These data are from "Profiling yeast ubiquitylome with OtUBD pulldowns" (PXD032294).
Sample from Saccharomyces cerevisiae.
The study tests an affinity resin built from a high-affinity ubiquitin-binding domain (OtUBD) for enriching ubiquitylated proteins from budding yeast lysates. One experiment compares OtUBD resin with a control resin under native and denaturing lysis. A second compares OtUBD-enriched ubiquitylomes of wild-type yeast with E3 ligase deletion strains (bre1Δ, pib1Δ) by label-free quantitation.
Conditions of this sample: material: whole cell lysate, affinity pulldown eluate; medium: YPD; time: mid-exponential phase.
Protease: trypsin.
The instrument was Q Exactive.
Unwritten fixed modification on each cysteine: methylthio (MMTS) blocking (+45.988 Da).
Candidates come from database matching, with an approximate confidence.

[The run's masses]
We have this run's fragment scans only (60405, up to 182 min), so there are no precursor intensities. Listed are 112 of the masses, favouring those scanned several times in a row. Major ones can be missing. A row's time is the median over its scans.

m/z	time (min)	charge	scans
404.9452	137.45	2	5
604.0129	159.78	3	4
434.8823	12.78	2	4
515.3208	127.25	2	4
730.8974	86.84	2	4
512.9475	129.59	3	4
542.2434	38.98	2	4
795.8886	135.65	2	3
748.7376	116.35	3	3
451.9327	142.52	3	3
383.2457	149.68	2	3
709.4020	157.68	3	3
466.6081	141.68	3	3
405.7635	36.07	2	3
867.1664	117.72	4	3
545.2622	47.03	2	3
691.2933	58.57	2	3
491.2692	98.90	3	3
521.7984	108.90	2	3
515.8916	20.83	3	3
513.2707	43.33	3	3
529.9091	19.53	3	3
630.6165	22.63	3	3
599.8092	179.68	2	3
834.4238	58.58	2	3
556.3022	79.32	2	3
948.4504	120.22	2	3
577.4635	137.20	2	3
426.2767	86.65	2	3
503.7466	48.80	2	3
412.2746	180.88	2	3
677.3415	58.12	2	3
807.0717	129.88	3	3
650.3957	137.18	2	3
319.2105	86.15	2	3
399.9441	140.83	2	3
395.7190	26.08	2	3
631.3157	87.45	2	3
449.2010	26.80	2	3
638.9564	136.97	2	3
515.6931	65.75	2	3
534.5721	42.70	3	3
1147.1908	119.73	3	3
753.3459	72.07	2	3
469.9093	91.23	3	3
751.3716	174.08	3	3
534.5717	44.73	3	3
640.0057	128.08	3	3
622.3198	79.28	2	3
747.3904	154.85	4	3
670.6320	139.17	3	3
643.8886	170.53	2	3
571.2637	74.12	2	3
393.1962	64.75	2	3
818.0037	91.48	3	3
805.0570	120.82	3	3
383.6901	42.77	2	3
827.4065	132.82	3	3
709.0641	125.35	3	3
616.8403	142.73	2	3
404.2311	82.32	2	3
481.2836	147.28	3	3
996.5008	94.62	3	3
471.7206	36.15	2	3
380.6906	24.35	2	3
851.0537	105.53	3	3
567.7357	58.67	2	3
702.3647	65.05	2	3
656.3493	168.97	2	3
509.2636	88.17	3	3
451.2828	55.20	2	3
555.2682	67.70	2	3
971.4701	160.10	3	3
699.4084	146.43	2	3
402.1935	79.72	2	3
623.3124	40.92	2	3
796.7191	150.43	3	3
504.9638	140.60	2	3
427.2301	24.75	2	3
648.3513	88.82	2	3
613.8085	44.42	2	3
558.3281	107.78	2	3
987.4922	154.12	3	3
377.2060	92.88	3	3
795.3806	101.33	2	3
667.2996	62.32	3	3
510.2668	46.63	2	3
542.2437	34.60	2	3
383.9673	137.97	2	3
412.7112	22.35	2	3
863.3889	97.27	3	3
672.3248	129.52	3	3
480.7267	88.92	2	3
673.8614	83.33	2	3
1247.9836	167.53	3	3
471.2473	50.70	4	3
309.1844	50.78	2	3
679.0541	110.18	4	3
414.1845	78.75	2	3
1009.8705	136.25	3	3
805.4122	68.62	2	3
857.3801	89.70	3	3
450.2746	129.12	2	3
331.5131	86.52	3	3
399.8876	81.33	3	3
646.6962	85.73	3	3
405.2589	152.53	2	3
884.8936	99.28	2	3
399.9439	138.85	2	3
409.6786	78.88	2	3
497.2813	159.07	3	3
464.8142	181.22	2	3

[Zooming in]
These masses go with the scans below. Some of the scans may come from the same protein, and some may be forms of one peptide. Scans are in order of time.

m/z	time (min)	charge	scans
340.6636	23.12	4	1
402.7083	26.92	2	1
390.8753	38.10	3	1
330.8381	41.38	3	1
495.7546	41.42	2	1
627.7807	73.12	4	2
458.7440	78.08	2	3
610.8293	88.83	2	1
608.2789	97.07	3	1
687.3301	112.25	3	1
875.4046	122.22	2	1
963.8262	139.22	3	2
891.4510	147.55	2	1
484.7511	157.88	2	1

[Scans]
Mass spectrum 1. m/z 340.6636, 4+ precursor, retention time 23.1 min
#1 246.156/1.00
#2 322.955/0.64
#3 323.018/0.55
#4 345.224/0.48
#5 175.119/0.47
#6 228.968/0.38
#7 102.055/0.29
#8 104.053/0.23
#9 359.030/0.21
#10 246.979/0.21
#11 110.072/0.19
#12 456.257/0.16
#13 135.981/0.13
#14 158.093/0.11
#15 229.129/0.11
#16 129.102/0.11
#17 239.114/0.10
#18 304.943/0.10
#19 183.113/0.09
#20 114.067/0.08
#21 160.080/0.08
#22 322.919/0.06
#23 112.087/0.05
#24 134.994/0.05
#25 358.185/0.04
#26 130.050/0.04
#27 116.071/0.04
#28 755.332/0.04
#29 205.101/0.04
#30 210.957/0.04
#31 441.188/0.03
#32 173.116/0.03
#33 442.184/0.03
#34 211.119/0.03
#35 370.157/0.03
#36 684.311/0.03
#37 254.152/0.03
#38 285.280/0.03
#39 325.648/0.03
Peak annotations:
mz,ion
175.119,y1 +R
246.156,y2 +A
345.224,y3 +V
173.116,y3^2
370.157,b3 +MTH
441.188,b4 +A
684.311,b6 +KD
158.093,y1-NH3
229.129,y2-NH3
456.257,y4-H2O
205.101,a2
211.119,internal TH-CO
239.114,internal TH
102.055,imm E
104.053,imm M
110.072,imm H
112.087,imm R-NH3
ID: MTHAKDDSEVAR
Reliability: 99%
Competing matches: none
From: External NADH-ubiquinone oxidoreductase 1, mitochondrial (NDE1, P40215)

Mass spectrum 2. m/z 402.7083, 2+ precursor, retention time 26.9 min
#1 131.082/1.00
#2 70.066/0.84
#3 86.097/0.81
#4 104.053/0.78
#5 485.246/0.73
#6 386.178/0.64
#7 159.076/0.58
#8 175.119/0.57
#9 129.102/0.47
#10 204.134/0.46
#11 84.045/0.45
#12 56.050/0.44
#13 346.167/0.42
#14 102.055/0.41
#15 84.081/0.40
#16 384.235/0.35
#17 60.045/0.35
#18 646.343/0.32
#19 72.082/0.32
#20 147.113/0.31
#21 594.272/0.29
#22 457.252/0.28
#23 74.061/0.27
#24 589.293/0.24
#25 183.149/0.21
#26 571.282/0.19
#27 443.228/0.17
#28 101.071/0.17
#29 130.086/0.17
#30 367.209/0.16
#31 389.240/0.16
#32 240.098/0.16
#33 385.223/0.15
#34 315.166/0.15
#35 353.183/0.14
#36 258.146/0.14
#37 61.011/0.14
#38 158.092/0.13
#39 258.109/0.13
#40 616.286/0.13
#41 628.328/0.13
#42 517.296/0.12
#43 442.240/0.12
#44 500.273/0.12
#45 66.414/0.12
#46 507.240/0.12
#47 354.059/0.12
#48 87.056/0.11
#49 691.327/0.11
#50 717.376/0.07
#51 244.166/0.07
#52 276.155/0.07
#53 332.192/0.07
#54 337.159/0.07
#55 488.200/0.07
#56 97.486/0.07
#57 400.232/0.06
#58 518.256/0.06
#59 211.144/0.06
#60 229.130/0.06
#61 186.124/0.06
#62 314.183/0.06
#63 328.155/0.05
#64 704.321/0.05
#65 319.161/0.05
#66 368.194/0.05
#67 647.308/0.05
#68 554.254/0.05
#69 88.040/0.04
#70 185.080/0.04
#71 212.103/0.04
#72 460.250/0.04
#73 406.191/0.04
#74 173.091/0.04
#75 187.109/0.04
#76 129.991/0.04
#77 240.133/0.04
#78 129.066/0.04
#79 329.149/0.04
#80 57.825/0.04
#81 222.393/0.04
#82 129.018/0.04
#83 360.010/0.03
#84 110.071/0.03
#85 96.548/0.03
Peak annotations:
mz,ion
147.113,y1 +K
276.155,y2 +E
389.240,y3 +L
517.296,y4 +Q
646.343,y5 +E
717.376,y6 +A
159.076,b2 +SA
129.102,y1-H2O
130.086,y1-NH3
258.146,y2-H2O
500.273,y4-NH3
628.328,y5-H2O
60.045,a1
131.082,a2
84.045,imm E-H2O
84.081,imm K-NH3
86.097,imm L/I
101.071,imm Q
102.055,imm E
ID: SAEQLEK
Reliability: 99%
Competing matches: none
From: Phosphoribosylformylglycinamidine synthase (ADE6, P38972)
Likely interfering peptide: NRDVMEQQGK/3 at m/z 402.20, with y2 204.134, y3 332.192, b3 386.178, y4 460.250, b4 485.246, y5 589.293, b5 616.286

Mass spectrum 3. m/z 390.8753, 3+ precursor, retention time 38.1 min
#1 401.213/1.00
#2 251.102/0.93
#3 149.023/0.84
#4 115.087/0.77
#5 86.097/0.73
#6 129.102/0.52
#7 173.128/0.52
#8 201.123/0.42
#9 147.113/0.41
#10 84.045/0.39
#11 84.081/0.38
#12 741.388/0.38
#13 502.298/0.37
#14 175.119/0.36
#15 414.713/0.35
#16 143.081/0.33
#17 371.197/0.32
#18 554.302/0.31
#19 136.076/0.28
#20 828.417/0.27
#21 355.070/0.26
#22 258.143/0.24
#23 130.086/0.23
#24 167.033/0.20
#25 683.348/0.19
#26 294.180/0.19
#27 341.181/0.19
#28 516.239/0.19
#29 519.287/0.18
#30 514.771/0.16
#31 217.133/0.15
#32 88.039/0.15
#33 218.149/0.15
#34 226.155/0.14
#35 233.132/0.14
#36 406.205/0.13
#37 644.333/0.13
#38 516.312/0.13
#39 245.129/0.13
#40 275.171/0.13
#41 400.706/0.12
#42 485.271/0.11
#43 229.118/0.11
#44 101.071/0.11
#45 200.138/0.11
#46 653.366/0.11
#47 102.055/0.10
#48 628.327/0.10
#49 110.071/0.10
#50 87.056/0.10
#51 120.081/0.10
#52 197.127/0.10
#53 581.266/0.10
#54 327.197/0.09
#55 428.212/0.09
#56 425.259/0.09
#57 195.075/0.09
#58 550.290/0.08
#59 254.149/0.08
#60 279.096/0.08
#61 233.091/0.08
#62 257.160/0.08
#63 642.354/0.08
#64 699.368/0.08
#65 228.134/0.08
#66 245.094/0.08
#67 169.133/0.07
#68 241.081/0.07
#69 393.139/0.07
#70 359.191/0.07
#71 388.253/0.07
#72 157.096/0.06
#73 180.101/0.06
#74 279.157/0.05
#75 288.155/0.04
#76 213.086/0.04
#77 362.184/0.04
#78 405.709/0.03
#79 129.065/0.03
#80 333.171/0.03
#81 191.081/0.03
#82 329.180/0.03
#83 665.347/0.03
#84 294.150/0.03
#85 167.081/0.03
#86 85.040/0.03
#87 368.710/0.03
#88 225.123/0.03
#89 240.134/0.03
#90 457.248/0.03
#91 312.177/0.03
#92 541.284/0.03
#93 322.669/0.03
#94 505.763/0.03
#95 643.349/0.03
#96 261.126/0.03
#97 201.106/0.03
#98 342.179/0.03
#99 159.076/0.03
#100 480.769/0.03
Peak annotations:
mz,ion
175.119,y1 +R
401.213,y3 +PE
516.239,y4 +D
644.333,y5 +K
322.669,y5^2
741.388,y6 +P
371.197,y6^2
828.417,y7 +S
414.713,y7^2
514.771,y9^2 +SL
550.290,y10^2 +A
143.081,b2 +AA
405.709,y7-H2O^2
505.763,y9-H2O^2
541.284,y10-H2O^2
115.087,a2
288.155,internal SLS
341.181,internal PKD
359.191,internal ASLS
428.212,internal SPKD
84.045,imm E-H2O
84.081,imm K-NH3
86.097,imm L/I
88.039,imm D
102.055,imm E
ID: AASLSPKDPER
Reliability: 99%
Competing matches: none
From: External NADH-ubiquinone oxidoreductase 1, mitochondrial (NDE1, P40215)

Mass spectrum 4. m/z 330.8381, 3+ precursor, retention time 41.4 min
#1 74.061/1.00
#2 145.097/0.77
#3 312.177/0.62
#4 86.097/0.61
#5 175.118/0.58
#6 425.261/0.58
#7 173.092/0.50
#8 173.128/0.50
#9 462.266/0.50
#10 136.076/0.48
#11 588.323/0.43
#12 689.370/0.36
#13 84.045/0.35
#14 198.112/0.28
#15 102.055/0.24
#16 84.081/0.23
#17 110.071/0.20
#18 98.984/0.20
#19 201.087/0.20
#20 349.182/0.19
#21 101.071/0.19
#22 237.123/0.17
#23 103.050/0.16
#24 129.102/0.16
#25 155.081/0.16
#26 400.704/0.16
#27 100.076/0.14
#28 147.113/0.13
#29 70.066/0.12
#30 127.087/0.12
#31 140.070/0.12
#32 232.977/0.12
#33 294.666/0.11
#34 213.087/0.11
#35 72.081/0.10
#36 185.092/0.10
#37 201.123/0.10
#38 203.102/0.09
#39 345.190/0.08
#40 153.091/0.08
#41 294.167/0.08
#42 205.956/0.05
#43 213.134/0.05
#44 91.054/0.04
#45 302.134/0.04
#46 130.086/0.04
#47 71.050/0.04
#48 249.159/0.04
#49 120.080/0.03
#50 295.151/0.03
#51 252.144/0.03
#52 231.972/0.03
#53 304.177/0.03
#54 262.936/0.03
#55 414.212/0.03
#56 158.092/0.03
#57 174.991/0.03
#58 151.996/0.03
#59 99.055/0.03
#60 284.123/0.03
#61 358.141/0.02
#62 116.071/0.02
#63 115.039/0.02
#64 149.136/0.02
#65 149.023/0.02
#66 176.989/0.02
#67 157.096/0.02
Peak annotations:
mz,ion
175.118,y1 +R
312.177,y2 +H
425.261,y3 +L
213.134,y3^2
588.323,y4 +Y
294.666,y4^2
689.370,y5 +T
345.190,y5^2
173.092,b2 +TA
302.134,b3 +E
158.092,y1-NH3
294.167,y2-H2O
295.151,y2-NH3
400.704,y6-H2O^2
155.081,b2-H2O
284.123,b3-H2O
74.061,a1
145.097,a2
201.087,internal AE
414.212,internal YLH
84.045,imm E-H2O
86.097,imm L/I
102.055,imm E
110.071,imm H
136.076,imm Y
ID: TAETYLHR
Reliability: 99%
Competing matches: none
From: ATP-dependent RNA helicase DHH1 (DHH1, P39517)

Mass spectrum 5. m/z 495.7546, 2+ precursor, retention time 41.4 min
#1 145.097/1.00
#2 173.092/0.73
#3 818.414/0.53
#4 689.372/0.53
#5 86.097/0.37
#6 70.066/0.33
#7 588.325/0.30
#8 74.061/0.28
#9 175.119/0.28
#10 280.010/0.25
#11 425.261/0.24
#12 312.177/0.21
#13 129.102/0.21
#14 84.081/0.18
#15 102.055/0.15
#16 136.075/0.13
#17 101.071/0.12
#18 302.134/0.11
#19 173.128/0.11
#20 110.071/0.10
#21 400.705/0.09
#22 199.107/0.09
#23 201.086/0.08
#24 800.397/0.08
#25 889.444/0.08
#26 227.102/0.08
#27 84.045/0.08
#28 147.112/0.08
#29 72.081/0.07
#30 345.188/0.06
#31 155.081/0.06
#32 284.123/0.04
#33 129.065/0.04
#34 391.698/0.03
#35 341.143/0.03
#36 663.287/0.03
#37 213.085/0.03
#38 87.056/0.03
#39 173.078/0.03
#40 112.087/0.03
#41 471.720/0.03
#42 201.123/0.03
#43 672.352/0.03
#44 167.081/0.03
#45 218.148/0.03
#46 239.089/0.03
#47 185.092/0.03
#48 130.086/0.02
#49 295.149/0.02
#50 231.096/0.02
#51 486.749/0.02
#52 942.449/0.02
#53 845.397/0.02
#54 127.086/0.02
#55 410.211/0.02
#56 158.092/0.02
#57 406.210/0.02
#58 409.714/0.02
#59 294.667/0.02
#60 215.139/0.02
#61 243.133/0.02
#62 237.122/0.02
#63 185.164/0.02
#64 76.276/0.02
The same neutral mass as scan 4, at another charge and at about the same time. Recurring here: that scan's b3, y1, y2, y3, y4, y4^2, y5 and y5^2.
Peak annotations:
mz,ion
175.119,y1 +R
312.177,y2 +H
425.261,y3 +L
588.325,y4 +Y
294.667,y4^2
689.372,y5 +T
345.188,y5^2
818.414,y6 +E
409.714,y6^2
889.444,y7 +A
173.092,b2 +TA
302.134,b3 +E
158.092,y1-NH3
295.149,y2-NH3
672.352,y5-NH3
800.397,y6-H2O
400.705,y6-H2O^2
155.081,b2-H2O
284.123,b3-H2O
74.061,a1
145.097,a2
486.749,precursor-H2O^2
201.086,internal AE
213.085,internal ET-H2O
231.096,internal ET
84.045,imm E-H2O
86.097,imm L/I
102.055,imm E
110.071,imm H
112.087,imm R-NH3
136.075,imm Y
ID: TAETYLHR
Reliability: 99%
Competing matches: none
From: ATP-dependent RNA helicase DHH1 (DHH1, P39517)

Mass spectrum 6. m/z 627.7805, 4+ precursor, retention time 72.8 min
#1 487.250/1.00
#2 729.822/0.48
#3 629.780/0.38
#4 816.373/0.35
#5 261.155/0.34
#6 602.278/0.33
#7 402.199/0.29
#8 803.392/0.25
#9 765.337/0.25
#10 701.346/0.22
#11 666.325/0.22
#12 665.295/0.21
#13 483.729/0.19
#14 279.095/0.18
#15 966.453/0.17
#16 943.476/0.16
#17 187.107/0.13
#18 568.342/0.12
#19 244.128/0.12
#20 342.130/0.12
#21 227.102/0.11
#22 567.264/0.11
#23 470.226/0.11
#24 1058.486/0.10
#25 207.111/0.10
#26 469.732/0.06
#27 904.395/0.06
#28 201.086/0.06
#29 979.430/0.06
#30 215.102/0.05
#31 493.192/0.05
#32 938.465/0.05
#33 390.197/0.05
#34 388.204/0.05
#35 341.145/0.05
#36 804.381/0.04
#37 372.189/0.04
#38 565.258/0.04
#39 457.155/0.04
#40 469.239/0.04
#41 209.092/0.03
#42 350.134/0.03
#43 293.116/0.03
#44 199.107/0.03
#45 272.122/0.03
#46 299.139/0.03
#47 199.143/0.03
Peak annotations:
mz,ion
261.155,y2 +NK
390.197,y3 +E
487.250,y4 +P
244.128,y4^2
602.278,y5 +D
701.346,y6 +V
816.373,y7 +D
979.430,y8 +Y
567.264,b5
666.325,b6 +V
803.392,b7 +H
402.199,b7^2
966.453,b8 +Y
483.729,b8^2
565.258,b9^2 +Y
629.780,b10^2 +E
665.295,b11^2 +A
729.822,b12^2 +E
765.337,b13^2 +A
904.395,b15^2 +YD
372.189,y3-H2O
469.239,y4-H2O
470.226,y4-NH3
187.107,internal DV-CO
199.107,internal PE-CO
201.086,internal EA
209.092,internal PE-H2O
215.102,internal DV
227.102,internal PE
272.122,internal AEA
279.095,internal YD
341.145,internal PEN
342.130,internal DPE
350.134,internal AYD
493.192,internal YEAE
ID: RSHGEVHYYEAEAYDVDPENK
Reliability: 99%
Competing matches: none
From: External NADH-ubiquinone oxidoreductase 1, mitochondrial (NDE1, P40215)

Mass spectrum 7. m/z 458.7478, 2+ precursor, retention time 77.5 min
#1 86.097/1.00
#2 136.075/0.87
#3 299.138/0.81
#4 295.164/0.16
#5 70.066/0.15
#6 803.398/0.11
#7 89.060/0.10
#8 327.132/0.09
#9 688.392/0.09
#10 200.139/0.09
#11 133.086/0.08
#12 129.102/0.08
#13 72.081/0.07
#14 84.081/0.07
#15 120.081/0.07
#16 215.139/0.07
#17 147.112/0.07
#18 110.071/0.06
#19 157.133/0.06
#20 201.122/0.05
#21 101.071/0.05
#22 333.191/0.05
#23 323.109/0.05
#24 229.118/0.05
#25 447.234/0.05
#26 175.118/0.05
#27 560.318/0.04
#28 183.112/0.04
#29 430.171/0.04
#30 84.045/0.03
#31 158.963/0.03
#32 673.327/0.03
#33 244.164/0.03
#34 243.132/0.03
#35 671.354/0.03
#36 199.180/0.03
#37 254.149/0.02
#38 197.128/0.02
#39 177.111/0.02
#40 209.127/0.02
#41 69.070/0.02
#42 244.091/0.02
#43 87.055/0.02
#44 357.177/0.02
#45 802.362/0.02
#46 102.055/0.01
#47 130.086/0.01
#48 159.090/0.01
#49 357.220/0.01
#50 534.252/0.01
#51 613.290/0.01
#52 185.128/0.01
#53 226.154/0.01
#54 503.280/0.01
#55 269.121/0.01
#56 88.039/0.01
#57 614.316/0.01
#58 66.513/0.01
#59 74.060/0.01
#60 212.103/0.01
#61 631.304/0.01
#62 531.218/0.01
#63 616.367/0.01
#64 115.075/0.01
Peak annotations:
mz,ion
147.112,y1 +K
333.191,y2 +W
447.234,y3 +N
560.318,y4 +L
803.398,y6 +DQ
229.118,b2 +ID
357.177,b3 +Q
129.102,y1-H2O
130.086,y1-NH3
671.354,y5-NH3
201.122,a2
84.045,imm Q-NH3
84.081,imm K-NH3
86.097,imm L/I
87.055,imm N
88.039,imm D
101.071,imm Q
159.090,imm W
ID: IDQLNWK
Reliability: 99%
Competing matches: none
From: External NADH-ubiquinone oxidoreductase 1, mitochondrial (NDE1, P40215)

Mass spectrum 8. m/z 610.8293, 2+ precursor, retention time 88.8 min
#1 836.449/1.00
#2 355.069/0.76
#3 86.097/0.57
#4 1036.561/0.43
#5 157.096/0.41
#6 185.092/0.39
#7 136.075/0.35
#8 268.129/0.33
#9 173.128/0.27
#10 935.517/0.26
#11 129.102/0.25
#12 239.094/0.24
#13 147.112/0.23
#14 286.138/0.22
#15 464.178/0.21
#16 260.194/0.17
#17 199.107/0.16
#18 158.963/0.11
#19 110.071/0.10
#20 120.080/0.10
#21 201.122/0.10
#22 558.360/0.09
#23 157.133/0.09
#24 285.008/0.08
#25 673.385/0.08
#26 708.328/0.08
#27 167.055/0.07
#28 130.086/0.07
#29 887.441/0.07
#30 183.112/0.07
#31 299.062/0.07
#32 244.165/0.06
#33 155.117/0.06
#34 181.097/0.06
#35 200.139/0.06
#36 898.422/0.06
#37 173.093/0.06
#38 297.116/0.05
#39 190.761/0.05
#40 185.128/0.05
Peak annotations:
mz,ion
147.112,y1 +K
260.194,y2 +L
558.360,y5 +NAI
673.385,y6 +D
836.449,y7 +Y
935.517,y8 +V
1036.561,y9 +T
185.092,b2 +SP
286.138,b3 +T
129.102,y1-H2O
130.086,y1-NH3
268.129,b3-H2O
157.096,a2
157.133,internal AI-CO
173.128,internal TV-CO
181.097,internal PT-H2O
183.112,internal TV-H2O
185.128,internal AI
199.107,internal PT
201.122,internal TV
464.178,internal YDNA
86.097,imm L/I
136.075,imm Y
ID: SPTVYDNAILK
Reliability: 99%
Competing matches: none
From: Phosphoribosylformylglycinamidine synthase (ADE6, P38972)

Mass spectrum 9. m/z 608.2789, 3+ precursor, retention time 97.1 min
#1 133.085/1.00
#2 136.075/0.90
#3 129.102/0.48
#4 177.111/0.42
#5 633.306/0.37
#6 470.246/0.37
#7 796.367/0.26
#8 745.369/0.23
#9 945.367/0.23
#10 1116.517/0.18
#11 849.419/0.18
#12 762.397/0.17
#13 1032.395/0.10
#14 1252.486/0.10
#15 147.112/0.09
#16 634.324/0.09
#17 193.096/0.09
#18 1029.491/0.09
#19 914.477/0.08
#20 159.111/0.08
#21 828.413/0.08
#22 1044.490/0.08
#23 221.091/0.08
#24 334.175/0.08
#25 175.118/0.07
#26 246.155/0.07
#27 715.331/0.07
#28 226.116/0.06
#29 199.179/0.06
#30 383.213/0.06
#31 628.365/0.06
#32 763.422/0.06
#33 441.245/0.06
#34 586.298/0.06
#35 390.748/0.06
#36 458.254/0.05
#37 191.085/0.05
Peak annotations:
mz,ion
175.118,y1 +R
246.155,y2 +A
383.213,y3 +H
470.246,y4 +S
633.306,y5 +Y
796.367,y6 +Y
945.367,y7 +C
1032.395,y8 +S
1252.486,y10 +GY
458.254,b4
628.365,b6 +LG
334.175,internal LGY
136.075,imm Y
ID: KITDLGYSCYYSHAR
Reliability: 99%
Competing matches: none
From: ATP-dependent RNA helicase DHH1 (DHH1, P39517)

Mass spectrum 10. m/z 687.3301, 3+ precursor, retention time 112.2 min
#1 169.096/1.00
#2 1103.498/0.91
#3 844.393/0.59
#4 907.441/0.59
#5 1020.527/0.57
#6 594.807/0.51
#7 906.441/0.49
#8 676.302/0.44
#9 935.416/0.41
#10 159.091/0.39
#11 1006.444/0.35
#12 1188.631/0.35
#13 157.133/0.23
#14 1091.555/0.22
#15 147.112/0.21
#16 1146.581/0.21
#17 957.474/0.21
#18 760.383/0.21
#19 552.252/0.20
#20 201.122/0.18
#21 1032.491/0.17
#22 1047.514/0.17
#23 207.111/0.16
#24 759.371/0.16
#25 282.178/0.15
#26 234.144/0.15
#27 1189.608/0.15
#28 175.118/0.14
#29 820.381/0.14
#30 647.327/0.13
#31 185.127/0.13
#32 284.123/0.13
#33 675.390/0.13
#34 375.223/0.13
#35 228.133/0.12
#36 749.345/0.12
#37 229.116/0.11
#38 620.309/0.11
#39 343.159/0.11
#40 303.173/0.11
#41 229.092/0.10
Peak annotations:
mz,ion
147.112,y1 +K
375.223,y3 +VE
620.309,y5 +NM
749.345,y6 +E
820.381,y7 +A
935.416,y8 +D
1006.444,y9 +A
1103.498,y10 +P
552.252,y10^2
229.092,b3 +GGN
676.302,b7
844.393,b9 +PA
957.474,b10 +L
907.441,y17-H2O^2
157.133,internal AL-CO
169.096,internal PA
185.127,internal AL
201.122,internal VE-CO
229.116,internal VE
282.178,internal PAL
284.123,internal PAD
ID: GGNKGDFPALPADAENMVEK
Reliability: 99%
Competing matches: none
From: Serine/threonine protein kinase KIN1 (KIN1, P13185)

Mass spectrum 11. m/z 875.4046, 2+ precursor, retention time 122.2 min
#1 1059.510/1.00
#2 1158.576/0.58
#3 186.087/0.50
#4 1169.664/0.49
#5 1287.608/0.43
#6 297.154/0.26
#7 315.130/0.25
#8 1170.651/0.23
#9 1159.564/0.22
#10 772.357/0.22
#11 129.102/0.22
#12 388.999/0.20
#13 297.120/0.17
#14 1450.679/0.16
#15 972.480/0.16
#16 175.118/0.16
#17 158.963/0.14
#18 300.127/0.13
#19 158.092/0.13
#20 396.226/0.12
Peak annotations:
mz,ion
175.118,y1 +R
772.357,y6
972.480,y8 +SL
1059.510,y9 +S
1158.576,y10 +V
1287.608,y11 +E
1450.679,y12 +Y
186.087,b2 +NA
300.127,b3 +N
158.092,a2
ID: NANYEVSSLFYGTER
Reliability: 99%
Competing matches: none
From: Protein PAM1 (PAM1, P37304)

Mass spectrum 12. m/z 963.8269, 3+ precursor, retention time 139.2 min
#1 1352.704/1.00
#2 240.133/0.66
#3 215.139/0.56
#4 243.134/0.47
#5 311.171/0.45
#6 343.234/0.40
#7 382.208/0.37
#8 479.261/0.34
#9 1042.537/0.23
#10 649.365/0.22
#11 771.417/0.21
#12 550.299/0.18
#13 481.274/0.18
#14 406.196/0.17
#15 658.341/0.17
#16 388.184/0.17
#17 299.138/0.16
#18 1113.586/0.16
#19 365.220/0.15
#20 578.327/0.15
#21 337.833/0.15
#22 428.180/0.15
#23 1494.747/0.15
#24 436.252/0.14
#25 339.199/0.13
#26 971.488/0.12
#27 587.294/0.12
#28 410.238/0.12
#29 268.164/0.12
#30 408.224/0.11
Peak annotations: no assignments
ID: not identified

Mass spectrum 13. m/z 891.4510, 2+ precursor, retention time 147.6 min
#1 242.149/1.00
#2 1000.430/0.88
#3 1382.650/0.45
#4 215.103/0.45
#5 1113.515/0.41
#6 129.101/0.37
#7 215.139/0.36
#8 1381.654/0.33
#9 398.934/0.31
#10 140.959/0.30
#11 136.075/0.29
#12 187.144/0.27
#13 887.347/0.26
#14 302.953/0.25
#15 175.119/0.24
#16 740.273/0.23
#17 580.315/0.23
Peak annotations:
mz,ion
175.119,y1 +R
740.273,y6
887.347,y7 +F
1000.430,y8 +I
1113.515,y9 +I
242.149,b2 +LQ
ID: LQINQAIIFCNSTNR with an M+1 precursor
Reliability: 90%
Competing matches: none
From: ATP-dependent RNA helicase DHH1 (DHH1, P39517)

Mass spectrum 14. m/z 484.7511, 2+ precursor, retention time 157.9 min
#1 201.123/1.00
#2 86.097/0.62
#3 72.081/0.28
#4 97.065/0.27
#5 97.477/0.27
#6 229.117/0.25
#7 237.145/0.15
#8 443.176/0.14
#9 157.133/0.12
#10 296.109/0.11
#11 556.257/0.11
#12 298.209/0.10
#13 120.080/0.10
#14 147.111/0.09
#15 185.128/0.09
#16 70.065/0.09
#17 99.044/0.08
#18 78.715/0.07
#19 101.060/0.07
Peak annotations:
mz,ion
147.111,y1 +K
296.109,y2 +C
443.176,y3 +F
556.257,y4 +L
229.117,b2 +DL
201.123,a2
157.133,internal LA-CO
185.128,internal LA
298.209,internal LAL
86.097,imm L/I
120.080,imm F
ID: DLALLFCK
Reliability: 99%
Competing matches: none
From: Alcohol O-acetyltransferase 2 (ATF2, P53296)

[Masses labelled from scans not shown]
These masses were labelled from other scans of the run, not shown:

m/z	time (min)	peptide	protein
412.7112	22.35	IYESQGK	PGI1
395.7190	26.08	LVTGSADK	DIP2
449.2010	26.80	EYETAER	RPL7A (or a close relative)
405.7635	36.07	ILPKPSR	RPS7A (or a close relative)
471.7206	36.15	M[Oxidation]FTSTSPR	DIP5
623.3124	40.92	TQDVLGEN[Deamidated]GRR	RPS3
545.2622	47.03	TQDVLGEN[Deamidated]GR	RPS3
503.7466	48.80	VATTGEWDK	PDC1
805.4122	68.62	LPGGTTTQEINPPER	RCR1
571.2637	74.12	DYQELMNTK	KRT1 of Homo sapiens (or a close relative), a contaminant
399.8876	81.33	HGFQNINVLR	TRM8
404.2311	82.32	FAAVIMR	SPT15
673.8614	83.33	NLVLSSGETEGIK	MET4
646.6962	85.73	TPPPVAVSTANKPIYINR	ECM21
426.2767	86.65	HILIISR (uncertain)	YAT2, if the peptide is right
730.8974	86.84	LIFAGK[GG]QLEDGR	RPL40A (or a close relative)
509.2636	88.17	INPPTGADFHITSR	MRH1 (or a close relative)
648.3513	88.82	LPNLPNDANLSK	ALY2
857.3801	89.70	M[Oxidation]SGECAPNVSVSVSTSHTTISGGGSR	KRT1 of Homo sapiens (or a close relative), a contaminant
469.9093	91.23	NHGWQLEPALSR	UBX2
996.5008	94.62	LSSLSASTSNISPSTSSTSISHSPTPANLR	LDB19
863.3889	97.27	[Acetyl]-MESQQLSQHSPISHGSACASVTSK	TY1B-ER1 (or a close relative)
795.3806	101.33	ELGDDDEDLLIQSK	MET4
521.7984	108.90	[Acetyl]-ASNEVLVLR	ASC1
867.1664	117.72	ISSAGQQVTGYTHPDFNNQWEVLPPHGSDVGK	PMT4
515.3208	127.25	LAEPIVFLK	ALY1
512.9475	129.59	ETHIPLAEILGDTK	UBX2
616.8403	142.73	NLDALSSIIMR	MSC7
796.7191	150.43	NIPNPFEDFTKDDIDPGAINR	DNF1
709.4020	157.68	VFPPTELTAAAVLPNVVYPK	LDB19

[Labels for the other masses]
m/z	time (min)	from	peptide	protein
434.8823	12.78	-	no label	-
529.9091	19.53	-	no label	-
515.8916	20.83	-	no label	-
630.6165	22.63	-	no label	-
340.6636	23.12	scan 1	MTHAKDDSEVAR	NDE1
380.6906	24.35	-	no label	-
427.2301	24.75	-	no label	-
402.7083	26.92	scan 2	SAEQLEK	ADE6
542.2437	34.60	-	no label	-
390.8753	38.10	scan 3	AASLSPKDPER	NDE1
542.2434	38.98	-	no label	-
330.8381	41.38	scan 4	TAETYLHR	DHH1
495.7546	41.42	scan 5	TAETYLHR	DHH1
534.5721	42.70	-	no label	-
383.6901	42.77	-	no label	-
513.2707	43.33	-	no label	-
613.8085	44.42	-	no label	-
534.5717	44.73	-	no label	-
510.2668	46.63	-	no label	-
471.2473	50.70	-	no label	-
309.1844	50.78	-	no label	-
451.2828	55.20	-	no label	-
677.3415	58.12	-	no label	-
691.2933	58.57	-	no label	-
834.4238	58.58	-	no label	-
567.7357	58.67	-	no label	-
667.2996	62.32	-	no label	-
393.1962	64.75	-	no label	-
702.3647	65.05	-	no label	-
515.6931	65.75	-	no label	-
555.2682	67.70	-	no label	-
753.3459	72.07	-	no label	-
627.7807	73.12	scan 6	RSHGEVHYYEAEAYDVDPENK	NDE1
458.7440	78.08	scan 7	IDQLNWK	NDE1
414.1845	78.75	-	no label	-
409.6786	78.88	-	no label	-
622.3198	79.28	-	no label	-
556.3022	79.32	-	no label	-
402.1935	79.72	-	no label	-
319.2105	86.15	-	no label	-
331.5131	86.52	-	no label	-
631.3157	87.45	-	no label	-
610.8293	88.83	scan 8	SPTVYDNAILK	ADE6
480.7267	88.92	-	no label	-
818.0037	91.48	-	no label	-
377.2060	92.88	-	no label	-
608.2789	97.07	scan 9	KITDLGYSCYYSHAR	DHH1
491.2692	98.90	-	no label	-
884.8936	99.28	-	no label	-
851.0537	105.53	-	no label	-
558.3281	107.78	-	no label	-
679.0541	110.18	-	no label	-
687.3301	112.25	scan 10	GGNKGDFPALPADAENMVEK	KIN1
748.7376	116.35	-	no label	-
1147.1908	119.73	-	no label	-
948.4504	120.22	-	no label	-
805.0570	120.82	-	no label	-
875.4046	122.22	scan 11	NANYEVSSLFYGTER	PAM1
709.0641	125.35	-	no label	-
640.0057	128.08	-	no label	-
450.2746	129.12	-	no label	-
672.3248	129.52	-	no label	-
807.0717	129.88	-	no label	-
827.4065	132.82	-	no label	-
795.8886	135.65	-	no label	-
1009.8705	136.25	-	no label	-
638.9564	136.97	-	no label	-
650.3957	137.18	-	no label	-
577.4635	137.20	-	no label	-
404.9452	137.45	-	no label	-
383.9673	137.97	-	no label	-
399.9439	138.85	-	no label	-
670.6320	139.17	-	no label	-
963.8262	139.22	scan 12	no label	-
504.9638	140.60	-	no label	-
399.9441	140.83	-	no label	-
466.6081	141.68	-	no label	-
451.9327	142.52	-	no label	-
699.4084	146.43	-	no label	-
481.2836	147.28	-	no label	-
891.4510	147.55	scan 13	LQINQAIIFCNSTNR with an M+1 precursor	DHH1
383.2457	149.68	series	probably an ethoxylated polymer, in a series 44.026 Da apart in neutral mass	-
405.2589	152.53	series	probably an ethoxylated polymer, in a series 44.026 Da apart in neutral mass	-
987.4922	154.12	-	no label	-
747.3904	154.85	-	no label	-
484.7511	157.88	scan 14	DLALLFCK	ATF2
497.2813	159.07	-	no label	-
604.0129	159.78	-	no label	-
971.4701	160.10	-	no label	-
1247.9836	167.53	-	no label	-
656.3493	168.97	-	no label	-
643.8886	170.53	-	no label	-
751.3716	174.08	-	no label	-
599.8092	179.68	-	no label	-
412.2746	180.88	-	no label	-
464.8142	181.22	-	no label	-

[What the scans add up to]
- Scans 1, 3, 6 and 7: 4 peptides of External NADH-ubiquinone oxidoreductase 1, mitochondrial (NDE1, P40215). These scans cover residues 176-196, 261-271 and 456-474 of its 560 residues.
- Scans 2 and 8: 2 peptides of Phosphoribosylformylglycinamidine synthase (ADE6, P38972). These scans cover residues 898-908 and 1264-1270 of its 1358 residues.
- Scans 4, 5, 9 and 13: 3 peptides of ATP-dependent RNA helicase DHH1 (DHH1, P39517). These scans cover residues 281-295, 302-316 and 363-370 of its 506 residues.